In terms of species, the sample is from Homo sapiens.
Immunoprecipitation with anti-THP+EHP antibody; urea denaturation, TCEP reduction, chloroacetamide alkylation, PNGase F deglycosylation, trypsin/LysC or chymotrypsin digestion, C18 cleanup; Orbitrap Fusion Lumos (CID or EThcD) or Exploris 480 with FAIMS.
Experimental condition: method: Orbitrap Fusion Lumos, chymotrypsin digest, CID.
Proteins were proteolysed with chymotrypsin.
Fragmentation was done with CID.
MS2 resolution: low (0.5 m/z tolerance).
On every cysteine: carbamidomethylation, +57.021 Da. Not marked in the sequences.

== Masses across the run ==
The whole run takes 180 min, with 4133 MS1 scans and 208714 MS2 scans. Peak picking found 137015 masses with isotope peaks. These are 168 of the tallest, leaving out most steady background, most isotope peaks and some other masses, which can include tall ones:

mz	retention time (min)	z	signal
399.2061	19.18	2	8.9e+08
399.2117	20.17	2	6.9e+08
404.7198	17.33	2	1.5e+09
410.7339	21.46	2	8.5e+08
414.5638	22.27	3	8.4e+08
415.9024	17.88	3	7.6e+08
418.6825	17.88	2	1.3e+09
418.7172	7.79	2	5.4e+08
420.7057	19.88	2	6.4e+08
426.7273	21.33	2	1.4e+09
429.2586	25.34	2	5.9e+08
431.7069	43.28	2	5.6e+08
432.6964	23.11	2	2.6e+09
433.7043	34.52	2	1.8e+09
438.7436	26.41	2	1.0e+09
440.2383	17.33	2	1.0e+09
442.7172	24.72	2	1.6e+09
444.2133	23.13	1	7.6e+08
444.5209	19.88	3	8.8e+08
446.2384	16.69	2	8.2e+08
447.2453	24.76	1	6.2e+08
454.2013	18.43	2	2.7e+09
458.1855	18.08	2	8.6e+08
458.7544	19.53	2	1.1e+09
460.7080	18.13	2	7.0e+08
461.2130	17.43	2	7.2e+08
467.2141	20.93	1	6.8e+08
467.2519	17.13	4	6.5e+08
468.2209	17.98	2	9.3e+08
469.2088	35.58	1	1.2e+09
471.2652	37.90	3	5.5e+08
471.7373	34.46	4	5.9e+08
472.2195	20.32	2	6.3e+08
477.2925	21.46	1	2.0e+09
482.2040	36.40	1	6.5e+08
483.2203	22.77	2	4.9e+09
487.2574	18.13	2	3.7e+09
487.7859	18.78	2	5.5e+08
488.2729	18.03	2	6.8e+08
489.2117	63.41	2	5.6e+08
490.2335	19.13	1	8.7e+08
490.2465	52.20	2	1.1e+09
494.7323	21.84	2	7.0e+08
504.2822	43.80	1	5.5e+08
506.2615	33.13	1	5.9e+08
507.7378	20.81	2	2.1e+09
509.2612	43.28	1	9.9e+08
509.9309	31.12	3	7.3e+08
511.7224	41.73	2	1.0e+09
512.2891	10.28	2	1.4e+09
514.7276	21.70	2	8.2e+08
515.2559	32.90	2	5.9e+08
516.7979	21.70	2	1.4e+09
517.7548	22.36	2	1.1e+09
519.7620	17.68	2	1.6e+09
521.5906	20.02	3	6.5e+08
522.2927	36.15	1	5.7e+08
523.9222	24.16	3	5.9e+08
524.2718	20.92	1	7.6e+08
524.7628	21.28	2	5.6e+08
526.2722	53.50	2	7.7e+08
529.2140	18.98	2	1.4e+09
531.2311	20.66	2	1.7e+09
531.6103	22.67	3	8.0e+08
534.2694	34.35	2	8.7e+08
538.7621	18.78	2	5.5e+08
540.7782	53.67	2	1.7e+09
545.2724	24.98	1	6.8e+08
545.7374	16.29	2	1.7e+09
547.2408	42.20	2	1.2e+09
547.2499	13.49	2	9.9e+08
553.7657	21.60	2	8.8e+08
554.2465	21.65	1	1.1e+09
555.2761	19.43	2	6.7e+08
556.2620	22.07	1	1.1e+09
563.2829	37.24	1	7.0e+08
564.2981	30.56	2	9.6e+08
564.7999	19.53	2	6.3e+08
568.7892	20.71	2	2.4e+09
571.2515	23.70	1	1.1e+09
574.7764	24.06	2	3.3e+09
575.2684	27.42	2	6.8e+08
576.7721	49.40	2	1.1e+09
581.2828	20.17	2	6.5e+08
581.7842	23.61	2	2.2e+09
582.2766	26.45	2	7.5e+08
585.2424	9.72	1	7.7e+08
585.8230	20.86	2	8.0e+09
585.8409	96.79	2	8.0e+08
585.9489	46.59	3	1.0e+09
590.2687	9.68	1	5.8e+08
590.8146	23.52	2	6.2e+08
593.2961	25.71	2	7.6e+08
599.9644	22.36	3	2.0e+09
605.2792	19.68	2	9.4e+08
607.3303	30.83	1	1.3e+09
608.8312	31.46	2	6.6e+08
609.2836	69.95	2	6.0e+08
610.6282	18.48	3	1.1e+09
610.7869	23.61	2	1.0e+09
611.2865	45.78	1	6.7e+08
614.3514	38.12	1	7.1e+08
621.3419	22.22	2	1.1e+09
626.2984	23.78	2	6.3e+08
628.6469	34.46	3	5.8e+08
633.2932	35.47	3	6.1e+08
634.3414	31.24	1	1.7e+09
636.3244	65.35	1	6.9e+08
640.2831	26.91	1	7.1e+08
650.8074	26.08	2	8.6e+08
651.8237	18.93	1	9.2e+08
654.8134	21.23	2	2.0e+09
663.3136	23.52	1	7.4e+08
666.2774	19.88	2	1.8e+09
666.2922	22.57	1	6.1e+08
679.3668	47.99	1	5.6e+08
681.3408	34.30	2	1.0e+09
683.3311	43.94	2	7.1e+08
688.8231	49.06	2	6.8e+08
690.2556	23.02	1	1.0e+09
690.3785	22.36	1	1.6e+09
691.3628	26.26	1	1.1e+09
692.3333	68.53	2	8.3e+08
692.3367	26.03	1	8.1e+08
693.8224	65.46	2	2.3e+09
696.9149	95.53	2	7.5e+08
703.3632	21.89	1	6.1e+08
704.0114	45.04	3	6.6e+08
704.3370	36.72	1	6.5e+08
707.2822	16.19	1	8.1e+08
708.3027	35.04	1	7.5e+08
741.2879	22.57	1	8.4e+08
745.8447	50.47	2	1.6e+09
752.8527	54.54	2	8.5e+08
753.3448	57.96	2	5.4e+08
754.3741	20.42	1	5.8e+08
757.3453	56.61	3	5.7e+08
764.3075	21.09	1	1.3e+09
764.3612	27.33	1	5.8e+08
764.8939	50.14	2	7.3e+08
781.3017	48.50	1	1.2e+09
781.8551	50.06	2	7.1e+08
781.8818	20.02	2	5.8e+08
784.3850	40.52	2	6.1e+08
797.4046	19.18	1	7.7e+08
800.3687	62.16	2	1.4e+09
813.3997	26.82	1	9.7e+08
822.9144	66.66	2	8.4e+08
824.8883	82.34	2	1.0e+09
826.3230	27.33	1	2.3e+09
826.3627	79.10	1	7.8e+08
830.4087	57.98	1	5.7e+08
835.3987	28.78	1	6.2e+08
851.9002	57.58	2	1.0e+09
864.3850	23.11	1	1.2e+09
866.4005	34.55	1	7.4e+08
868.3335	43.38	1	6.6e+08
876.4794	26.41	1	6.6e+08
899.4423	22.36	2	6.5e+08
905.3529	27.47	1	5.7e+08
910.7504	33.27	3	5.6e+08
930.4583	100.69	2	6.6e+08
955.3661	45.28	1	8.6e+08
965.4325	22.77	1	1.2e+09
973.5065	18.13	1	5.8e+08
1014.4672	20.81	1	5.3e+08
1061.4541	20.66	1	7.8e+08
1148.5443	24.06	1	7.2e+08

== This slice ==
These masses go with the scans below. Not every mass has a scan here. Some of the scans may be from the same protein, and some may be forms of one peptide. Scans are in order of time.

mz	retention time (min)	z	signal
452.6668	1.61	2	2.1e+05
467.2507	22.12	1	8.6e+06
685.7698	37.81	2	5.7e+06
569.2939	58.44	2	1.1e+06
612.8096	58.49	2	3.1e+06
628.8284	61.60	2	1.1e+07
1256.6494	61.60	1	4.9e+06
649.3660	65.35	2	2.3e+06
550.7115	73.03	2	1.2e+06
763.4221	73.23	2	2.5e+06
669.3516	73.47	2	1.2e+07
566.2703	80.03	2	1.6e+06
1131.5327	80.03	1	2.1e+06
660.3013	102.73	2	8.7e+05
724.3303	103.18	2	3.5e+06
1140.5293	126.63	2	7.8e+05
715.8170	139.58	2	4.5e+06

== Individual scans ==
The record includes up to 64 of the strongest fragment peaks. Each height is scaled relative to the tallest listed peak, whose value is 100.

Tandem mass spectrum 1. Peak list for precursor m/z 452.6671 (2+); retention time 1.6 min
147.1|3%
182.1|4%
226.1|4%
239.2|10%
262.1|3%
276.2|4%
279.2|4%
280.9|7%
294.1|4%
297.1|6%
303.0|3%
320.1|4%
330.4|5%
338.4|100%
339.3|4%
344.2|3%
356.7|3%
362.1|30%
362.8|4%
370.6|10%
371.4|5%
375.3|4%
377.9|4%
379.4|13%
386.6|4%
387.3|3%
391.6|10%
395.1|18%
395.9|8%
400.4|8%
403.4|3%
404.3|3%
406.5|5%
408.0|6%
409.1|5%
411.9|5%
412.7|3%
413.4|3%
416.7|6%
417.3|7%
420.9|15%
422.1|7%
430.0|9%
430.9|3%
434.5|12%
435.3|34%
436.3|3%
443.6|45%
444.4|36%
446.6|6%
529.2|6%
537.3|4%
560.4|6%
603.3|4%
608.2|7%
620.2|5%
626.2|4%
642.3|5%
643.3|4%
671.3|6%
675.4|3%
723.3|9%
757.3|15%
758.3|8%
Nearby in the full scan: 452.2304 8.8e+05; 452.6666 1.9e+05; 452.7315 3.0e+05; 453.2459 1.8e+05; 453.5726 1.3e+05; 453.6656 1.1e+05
Peptide candidates:
#1 M(ox)HDHADY (prob. 99%)
Labelled peaks: 182.1 y1, 297.1 y2, 620.2 y5, 757.3 y6, 379.4 y6^2, 537.3 b4, 608.2 b5, 723.3 b6, 362.1 b6^2, 279.2 y2-H2O, 443.6 parent-H2O^2, 758.3 y6 13C

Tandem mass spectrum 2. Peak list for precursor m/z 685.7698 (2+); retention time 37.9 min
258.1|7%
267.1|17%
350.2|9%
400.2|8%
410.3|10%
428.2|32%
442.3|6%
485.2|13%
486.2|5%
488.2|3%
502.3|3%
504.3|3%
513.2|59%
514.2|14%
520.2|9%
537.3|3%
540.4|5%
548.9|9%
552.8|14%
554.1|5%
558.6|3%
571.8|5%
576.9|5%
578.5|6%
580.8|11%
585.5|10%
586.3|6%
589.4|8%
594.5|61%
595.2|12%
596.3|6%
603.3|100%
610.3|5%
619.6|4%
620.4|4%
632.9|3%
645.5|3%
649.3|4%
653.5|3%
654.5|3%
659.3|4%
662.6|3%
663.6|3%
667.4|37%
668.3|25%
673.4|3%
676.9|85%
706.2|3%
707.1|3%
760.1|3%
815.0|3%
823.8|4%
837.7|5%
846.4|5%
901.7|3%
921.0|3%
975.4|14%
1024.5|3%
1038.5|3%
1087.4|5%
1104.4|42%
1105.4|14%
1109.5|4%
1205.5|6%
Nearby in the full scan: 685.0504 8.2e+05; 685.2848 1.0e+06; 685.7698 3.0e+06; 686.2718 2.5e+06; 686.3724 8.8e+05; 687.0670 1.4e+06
Peptide candidates: no reliable match

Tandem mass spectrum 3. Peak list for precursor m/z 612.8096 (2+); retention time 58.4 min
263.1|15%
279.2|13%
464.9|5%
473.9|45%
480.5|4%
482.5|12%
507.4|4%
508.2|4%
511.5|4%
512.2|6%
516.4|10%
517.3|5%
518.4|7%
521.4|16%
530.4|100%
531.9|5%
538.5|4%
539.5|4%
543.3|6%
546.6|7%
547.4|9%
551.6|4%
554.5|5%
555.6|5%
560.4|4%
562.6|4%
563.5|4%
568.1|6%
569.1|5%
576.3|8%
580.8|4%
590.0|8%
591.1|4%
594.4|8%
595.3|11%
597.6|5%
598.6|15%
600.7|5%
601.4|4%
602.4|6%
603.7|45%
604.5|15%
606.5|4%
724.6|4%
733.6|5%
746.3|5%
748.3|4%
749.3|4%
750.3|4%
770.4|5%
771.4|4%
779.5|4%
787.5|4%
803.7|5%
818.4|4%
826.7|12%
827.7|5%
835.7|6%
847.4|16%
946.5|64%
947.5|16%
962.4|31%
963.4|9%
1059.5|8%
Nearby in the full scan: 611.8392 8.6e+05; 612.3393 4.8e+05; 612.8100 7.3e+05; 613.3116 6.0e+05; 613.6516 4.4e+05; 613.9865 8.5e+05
Peptide candidates:
#1 SADDKSGSVVIF (prob. 99%)
Labelled peaks: 279.2 y2, 517.3 b5, 748.3 b8, 847.4 b9, 946.5 b10, 473.9 b10^2, 1059.5 b11, 530.4 b11^2, 818.4 y8-H2O, 521.4 b11-H2O^2, 576.3 a6, 603.7 parent-H2O^2, 947.5 b10 13C

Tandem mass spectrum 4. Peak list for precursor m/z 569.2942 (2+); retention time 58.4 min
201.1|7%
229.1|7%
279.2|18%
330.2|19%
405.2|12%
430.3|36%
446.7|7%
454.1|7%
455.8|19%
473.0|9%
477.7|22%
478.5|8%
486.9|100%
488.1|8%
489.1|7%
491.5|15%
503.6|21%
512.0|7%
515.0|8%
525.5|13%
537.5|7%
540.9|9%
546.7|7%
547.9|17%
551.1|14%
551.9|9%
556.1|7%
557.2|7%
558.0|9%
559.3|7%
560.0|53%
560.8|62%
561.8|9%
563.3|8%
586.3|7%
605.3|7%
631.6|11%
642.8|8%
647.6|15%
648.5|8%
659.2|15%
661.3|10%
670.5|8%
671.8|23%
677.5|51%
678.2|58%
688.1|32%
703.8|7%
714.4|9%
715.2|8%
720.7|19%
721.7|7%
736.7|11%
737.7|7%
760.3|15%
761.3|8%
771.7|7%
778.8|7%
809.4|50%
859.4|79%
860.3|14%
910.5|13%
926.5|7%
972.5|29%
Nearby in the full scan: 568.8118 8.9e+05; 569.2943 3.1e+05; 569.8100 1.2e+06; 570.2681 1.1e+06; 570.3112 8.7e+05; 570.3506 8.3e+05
Against scan 3, the neutral mass is about 87.03 Da lighter. Shared peaks include scan 3's y2. Moved by the same mass: that scan's b5 to 430.3 (b4 here), b8 to 661.3 (b7 here), b9 to 760.3 (b8 here), b10 to 859.4 (b9 here), b11 to 972.5 (b10 here).
Peptide candidates:
#1 ADDKSGSVVIF (prob. 99%)
Labelled peaks: 279.2 y2, 430.3 b4, 661.3 b7, 760.3 b8, 859.4 b9, 972.5 b10, 486.9 b10^2, 557.2 b6-NH3, 560.0 parent-H2O^2, 761.3 b8 13C, 860.3 b9 13C

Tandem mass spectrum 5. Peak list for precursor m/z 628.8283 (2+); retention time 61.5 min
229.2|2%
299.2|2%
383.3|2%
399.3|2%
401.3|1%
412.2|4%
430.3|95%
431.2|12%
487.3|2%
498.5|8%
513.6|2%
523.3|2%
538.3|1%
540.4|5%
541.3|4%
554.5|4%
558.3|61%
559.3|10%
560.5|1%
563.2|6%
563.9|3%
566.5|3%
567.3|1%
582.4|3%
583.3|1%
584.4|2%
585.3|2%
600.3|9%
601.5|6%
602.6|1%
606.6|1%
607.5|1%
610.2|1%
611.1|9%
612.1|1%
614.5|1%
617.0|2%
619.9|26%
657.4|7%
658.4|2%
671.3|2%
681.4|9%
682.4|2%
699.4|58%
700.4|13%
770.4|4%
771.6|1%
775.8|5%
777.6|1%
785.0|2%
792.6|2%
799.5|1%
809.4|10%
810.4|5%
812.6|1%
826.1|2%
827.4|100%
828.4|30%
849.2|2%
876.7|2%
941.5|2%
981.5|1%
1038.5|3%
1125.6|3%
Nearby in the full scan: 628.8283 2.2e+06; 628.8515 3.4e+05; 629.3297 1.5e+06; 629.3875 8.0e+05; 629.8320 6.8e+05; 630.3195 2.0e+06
Peptide candidates:
#1 VESGGGLVQPGGSL (prob. 99%)
Labelled peaks: 430.3 y5, 558.3 y6, 657.4 y7, 770.4 y8, 941.5 y11, 229.2 b2, 600.3 b7, 699.4 b8, 1038.5 b12, 1125.6 b13, 540.4 y6-H2O, 582.4 b7-H2O, 681.4 b8-H2O, 809.4 b9-H2O, 827.4 y9 or b9, 619.9 parent-H2O^2, 431.2 y5 13C, 559.3 y6 13C, 583.3 b7-H2O 13C, 658.4 y7 13C, 682.4 b8-H2O 13C, 700.4 b8 13C

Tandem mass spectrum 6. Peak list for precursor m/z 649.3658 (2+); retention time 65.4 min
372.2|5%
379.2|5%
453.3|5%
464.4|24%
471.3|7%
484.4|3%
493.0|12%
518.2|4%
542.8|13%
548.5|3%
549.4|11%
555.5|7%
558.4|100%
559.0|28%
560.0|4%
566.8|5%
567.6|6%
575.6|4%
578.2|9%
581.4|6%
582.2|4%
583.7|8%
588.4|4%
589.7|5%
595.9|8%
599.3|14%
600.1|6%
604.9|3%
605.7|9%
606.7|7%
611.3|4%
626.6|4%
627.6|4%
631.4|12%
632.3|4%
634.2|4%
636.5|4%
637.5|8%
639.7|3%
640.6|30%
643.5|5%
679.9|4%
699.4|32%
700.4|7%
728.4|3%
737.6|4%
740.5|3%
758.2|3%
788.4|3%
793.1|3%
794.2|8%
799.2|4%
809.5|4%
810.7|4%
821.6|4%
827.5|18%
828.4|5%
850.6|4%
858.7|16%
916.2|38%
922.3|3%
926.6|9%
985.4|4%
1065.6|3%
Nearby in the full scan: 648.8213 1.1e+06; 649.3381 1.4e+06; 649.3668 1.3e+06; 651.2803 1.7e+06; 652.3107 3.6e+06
Peptide candidates:
#1 SGGGLVQPGGSLRL (prob. 99%)
Labelled peaks: 699.4 y7, 827.5 y8, 926.6 y9, 372.2 b5, 599.3 b7, 809.5 y8-H2O, 453.3 b6-H2O, 581.4 b7-H2O, 640.6 parent-H2O^2, 600.1 b7 13C, 700.4 y7 13C, 828.4 y8 13C

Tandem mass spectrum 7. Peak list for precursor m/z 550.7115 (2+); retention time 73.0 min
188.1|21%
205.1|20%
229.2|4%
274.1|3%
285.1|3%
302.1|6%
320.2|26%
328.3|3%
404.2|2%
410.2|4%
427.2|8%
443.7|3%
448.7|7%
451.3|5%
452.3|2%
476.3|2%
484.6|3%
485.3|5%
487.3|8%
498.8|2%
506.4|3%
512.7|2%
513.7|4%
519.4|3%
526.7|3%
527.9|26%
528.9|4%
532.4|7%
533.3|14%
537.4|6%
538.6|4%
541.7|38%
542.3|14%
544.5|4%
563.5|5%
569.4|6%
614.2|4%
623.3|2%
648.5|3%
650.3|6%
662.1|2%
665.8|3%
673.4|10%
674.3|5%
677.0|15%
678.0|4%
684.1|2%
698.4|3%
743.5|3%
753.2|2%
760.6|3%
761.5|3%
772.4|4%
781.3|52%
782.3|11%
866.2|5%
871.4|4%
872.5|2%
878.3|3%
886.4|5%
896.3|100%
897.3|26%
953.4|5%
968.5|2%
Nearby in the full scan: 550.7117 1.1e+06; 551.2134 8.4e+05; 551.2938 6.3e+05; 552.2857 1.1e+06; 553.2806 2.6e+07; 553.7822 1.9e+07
Peptide candidates:
#1 FSDHYMDW (prob. 99%)
Labelled peaks: 205.1 y1, 320.2 y2, 451.3 y3, 614.2 y4, 866.2 y6, 953.4 y7, 487.3 b4, 650.3 b5, 781.3 b6, 896.3 b7, 188.1 y1-NH3, 302.1 y2-H2O, 878.3 b7-H2O, 541.7 parent-H2O^2, 782.3 b6 13C, 897.3 b7 13C

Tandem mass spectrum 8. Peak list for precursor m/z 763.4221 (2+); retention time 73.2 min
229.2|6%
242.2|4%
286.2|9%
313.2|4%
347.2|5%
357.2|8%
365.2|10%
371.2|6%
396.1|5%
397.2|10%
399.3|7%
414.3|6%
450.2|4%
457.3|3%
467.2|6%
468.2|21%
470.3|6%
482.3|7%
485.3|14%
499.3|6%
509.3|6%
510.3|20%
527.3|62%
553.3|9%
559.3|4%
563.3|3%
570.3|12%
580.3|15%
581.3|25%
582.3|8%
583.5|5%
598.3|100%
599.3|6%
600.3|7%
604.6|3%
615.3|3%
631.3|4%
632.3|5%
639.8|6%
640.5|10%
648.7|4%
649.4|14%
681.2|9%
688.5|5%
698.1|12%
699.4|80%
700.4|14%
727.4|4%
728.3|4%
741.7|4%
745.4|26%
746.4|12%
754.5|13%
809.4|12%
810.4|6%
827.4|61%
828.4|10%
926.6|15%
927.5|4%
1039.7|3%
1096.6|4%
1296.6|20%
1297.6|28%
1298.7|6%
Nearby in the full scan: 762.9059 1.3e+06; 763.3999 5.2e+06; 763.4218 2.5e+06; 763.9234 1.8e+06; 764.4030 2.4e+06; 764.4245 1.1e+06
Relative to scan 6, this peptide measures about 228.11 Da heavier. The peaks in common include scan 6's y7, y8 and y9. Shifted by that mass: that scan's b5 to 600.3 (b7 here).
Peptide candidates:
#1 VESGGGLVQPGGSLRL (prob. 90%)
Labelled peaks: 699.4 y7, 827.4 y8, 414.3 y8^2, 926.6 y9, 1039.7 y10, 1096.6 y11, 1297.6 y14, 649.4 y14^2, 229.2 b2, 600.3 b7, 698.1 b15^2, 470.3 y4-H2O, 527.3 y5-H2O, 640.5 y14-H2O^2, 809.4 b9-H2O, 754.5 parent-H2O^2, 700.4 y7 13C, 828.4 y8 13C, 927.5 y9 13C, 1298.7 y14 13C

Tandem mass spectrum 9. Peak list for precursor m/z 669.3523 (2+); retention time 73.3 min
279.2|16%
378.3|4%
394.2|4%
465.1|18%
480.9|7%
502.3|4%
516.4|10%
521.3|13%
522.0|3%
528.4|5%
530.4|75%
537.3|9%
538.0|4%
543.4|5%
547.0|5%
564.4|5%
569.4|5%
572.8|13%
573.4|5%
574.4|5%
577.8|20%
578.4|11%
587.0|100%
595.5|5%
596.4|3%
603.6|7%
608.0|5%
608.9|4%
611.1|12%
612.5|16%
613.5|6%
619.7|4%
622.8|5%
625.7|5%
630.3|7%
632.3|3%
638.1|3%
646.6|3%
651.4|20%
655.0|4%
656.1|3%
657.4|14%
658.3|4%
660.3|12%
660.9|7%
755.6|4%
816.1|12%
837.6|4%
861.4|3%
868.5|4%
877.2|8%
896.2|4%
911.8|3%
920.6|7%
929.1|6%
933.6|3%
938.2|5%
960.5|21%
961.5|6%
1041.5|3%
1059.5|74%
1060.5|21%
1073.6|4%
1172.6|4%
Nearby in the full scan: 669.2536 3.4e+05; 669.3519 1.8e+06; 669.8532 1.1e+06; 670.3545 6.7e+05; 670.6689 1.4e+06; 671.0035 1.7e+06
Relative to scan 3, this peptide measures about 113.09 Da heavier. Recurring here: scan 3's y2. Shifted by that mass, divided by the ion's charge: scan 3's b5 to 630.3 (b6 here), b8 to 861.4 (b9 here), b9 to 960.5 (b10 here), b10 to 1059.5 (b11 here), b10^2 to 530.4 (b11^2 here).
Peptide candidates:
#1 LSADDKSGSVVIF (prob. 99%)
Labelled peaks: 279.2 y2, 378.3 y3, 564.4 y5, 502.3 b5, 630.3 b6, 861.4 b9, 960.5 b10, 1059.5 b11, 530.4 b11^2, 1172.6 b12, 587.0 b12^2, 933.6 y9-H2O, 1041.5 b11-H2O, 660.3 parent-H2O^2, 961.5 b10 13C, 1060.5 b11 13C

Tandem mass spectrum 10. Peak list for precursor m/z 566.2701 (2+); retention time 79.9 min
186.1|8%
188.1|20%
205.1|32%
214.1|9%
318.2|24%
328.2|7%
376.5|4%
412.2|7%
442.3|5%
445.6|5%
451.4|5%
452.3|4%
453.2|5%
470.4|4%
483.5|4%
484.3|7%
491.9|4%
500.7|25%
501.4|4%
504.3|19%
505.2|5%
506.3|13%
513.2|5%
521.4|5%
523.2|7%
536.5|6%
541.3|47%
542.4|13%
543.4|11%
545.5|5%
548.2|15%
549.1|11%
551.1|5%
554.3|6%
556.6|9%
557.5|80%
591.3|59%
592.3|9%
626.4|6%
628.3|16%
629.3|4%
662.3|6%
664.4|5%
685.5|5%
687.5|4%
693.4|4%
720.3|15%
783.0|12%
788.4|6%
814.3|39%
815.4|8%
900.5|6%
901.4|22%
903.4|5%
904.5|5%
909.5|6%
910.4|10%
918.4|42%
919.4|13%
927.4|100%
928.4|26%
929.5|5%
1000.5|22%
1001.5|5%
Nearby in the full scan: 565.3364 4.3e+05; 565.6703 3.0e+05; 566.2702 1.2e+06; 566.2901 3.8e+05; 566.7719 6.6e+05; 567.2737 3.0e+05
Peptide candidates:
#1 NVPTESGELW (prob. 99%)
Labelled peaks: 205.1 y1, 318.2 y2, 504.3 y4, 591.3 y5, 720.3 y6, 918.4 y8, 214.1 b2, 412.2 b4, 541.3 b5, 628.3 b6, 814.3 b8, 927.4 b9, 188.1 y1-NH3, 900.5 y8-H2O, 523.2 b5-H2O, 909.5 b9-H2O, 910.4 b9-NH3, 186.1 a2, 557.5 parent-H2O^2, 505.2 y4 13C, 542.4 b5 13C, 592.3 y5 13C, 629.3 b6 13C, 815.4 b8 13C, 919.4 y8 13C, 928.4 b9 13C

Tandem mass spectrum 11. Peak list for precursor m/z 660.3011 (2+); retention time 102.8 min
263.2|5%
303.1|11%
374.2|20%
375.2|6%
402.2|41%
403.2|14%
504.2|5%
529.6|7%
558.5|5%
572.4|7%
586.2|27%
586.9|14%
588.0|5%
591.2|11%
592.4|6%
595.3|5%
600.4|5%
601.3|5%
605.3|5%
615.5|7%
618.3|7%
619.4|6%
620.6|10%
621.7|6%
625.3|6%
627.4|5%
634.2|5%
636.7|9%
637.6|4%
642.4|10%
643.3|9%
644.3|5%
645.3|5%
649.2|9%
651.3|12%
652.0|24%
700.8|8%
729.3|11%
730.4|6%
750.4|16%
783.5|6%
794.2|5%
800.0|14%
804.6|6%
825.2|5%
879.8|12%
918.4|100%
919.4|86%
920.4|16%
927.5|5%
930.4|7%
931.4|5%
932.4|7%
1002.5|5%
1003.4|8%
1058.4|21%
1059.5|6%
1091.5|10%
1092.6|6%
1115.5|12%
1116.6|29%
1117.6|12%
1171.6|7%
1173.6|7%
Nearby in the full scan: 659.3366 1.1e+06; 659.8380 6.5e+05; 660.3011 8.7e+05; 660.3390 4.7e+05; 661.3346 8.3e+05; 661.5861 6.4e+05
Relative to scan 10, the neutral mass is about 188.06 Da heavier. The peaks in common include scan 10's y4, y5 and y8. Shifted by that mass: that scan's b2 to 402.2 (b4 here), b4 to 600.4 (b6 here), b5 to 729.3 (b7 here), b8 to 1002.5 (b10 here), b9 to 1115.5 (b11 here).
Peptide candidates:
#1 GMNVPTESGELW (prob. 98%)
Labelled peaks: 504.2 y4, 591.2 y5, 918.4 y8, 303.1 b3, 402.2 b4, 600.4 b6, 729.3 b7, 1002.5 b10, 1115.5 b11, 374.2 a4, 651.3 parent-H2O^2, 403.2 b4 13C, 730.4 b7 13C

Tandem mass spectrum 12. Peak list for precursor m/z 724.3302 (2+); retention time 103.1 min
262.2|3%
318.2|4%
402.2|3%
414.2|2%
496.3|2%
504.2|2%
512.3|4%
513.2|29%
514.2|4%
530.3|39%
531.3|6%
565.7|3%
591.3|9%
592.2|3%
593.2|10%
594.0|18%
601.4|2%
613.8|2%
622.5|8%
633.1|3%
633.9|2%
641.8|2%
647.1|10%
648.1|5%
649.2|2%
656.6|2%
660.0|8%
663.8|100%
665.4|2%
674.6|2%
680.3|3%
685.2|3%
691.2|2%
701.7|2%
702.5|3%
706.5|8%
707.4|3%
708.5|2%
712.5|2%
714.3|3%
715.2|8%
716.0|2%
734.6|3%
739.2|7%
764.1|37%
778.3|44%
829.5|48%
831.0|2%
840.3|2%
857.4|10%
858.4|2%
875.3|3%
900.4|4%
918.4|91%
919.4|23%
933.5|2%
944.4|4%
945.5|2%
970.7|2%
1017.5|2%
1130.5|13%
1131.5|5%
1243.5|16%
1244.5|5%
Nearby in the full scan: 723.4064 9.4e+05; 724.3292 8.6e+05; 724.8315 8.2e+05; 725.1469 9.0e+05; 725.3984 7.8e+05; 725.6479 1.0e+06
Relative to scan 11, the neutral mass is about 128.06 Da heavier. Shared peaks include scan 11's y4, y5 and y8. Moved by the same mass: scan 11's b4 to 530.3 (b5 here), b7 to 857.4 (b8 here), b10 to 1130.5 (b11 here), b11 to 1243.5 (b12 here).
Peptide candidates:
#1 QGMNVPTESGELW (prob. 99%)
Labelled peaks: 318.2 y2, 504.2 y4, 591.3 y5, 918.4 y8, 1017.5 y9, 530.3 b5, 857.4 b8, 944.4 b9, 1130.5 b11, 1243.5 b12, 900.4 y8-H2O, 414.2 b4-NH3, 512.3 b5-H2O, 513.2 b5-NH3, 840.3 b8-NH3, 514.2 b5-NH3 13C, 531.3 b5 13C, 592.2 y5 13C, 858.4 b8 13C, 919.4 y8 13C, 945.5 b9 13C

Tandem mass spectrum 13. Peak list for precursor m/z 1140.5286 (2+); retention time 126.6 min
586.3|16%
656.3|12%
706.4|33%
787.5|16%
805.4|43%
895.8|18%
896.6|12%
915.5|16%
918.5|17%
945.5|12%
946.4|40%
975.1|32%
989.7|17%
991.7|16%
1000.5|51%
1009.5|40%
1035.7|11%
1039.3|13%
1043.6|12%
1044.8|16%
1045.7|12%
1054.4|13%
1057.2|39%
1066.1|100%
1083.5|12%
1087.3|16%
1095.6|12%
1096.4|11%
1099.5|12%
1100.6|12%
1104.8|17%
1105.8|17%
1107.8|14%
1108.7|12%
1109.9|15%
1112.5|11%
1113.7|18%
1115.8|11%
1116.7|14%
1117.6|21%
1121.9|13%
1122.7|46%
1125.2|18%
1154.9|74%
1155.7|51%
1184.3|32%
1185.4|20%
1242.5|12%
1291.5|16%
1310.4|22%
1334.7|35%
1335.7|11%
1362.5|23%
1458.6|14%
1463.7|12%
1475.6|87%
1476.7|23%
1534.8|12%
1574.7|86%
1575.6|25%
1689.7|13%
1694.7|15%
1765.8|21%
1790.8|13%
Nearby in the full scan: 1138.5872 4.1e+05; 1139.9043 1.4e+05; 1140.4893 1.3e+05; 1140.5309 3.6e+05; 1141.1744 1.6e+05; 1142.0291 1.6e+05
Peptide candidates:
#1 NGETIACAEGCQAIVDTGTSLL (prob. 99%)
Labelled peaks: 706.4 y7, 805.4 y8, 918.5 y9, 989.7 y10, 1117.6 y11, 1334.7 y13, 1463.7 y14, 1534.8 y15, 1694.7 y16, 1765.8 y17, 586.3 b6, 946.4 b9, 1291.5 b12, 1362.5 b13, 1475.6 b14, 1574.7 b15, 1689.7 b16, 1790.8 b17, 1458.6 b14-NH3, 1335.7 y13 13C, 1476.7 b14 13C, 1575.6 b15 13C

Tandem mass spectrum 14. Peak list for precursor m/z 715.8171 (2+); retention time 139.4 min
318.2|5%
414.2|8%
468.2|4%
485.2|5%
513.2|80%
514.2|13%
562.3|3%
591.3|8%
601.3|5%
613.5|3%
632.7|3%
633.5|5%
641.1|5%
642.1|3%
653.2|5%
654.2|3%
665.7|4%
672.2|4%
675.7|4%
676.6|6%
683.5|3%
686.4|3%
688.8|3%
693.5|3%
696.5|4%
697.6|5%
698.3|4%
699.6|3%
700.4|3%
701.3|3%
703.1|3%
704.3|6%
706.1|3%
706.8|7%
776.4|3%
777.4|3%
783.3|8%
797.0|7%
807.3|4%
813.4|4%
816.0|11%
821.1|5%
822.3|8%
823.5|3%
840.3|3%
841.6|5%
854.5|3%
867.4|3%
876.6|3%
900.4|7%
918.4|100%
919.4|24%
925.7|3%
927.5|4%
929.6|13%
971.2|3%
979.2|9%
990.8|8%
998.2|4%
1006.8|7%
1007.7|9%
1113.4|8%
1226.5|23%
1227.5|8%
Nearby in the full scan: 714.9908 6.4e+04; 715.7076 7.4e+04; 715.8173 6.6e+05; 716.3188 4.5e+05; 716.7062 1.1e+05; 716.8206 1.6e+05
Relative to scan 12, this peptide measures about 17.03 Da lighter. Recurring here: scan 12's y2, y5 and y8. Shifted by that mass: that scan's b5 to 513.2, b8 to 840.3, b9 to 927.5, b11 to 1113.4, b12 to 1226.5.
Peptide candidates:
#1 (pyro)-QGMNVPTESGELW (prob. 99%)
Labelled peaks: 318.2 y2, 591.3 y5, 918.4 y8, 414.2 b4, 513.2 b5, 840.3 b8, 927.5 b9, 1113.4 b11, 1226.5 b12, 900.4 y8-H2O, 822.3 b8-H2O, 485.2 a5, 706.8 parent-H2O^2, 514.2 b5 13C, 919.4 y8 13C, 1227.5 b12 13C

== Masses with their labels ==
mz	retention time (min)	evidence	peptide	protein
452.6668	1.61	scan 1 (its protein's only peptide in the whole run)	M(ox)HDHADY	GSR (rests on one peptide)
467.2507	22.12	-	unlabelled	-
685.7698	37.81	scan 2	unlabelled	-
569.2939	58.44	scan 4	ADDKSGSVVIF	PGA5
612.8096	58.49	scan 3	SADDKSGSVVIF	PGA5
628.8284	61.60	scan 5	VESGGGLVQPGGSL	IGHV3-72 (or a close relative)
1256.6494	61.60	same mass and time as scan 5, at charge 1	VESGGGLVQPGGSL	IGHV3-72 (or a close relative)
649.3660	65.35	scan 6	SGGGLVQPGGSLRL	IGHV3-72 (or a close relative)
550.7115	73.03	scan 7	FSDHYMDW	IGHV3-72
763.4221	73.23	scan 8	VESGGGLVQPGGSLRL	IGHV3-72 (or a close relative)
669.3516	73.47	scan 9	LSADDKSGSVVIF	PGA5
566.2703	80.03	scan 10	NVPTESGELW	PGA5
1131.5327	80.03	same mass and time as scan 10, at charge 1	NVPTESGELW	PGA5
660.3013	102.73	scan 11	GMNVPTESGELW	PGA5
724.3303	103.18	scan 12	QGMNVPTESGELW	PGA5
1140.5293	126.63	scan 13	NGETIACAEGCQAIVDTGTSLL	PGA5
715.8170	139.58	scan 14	(pyro)-QGMNVPTESGELW	PGA5

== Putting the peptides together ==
- Scans 3, 4, 9, 10, 11, 12, 13 and 14: 7 peptides of Pepsin A-5 (PGA5, P0DJD9). These scans cover residues 217-229, 262-283 and 349-361 of its 388 residues.
- Scans 5, 6, 7 and 8: 4 peptides of Immunoglobulin heavy variable 3-72 (IGHV3-72, A0A0B4J1Y9). These scans cover residues 24-39 and 48-55 of its 119 residues. 3 of the peptides could also come from a close relative.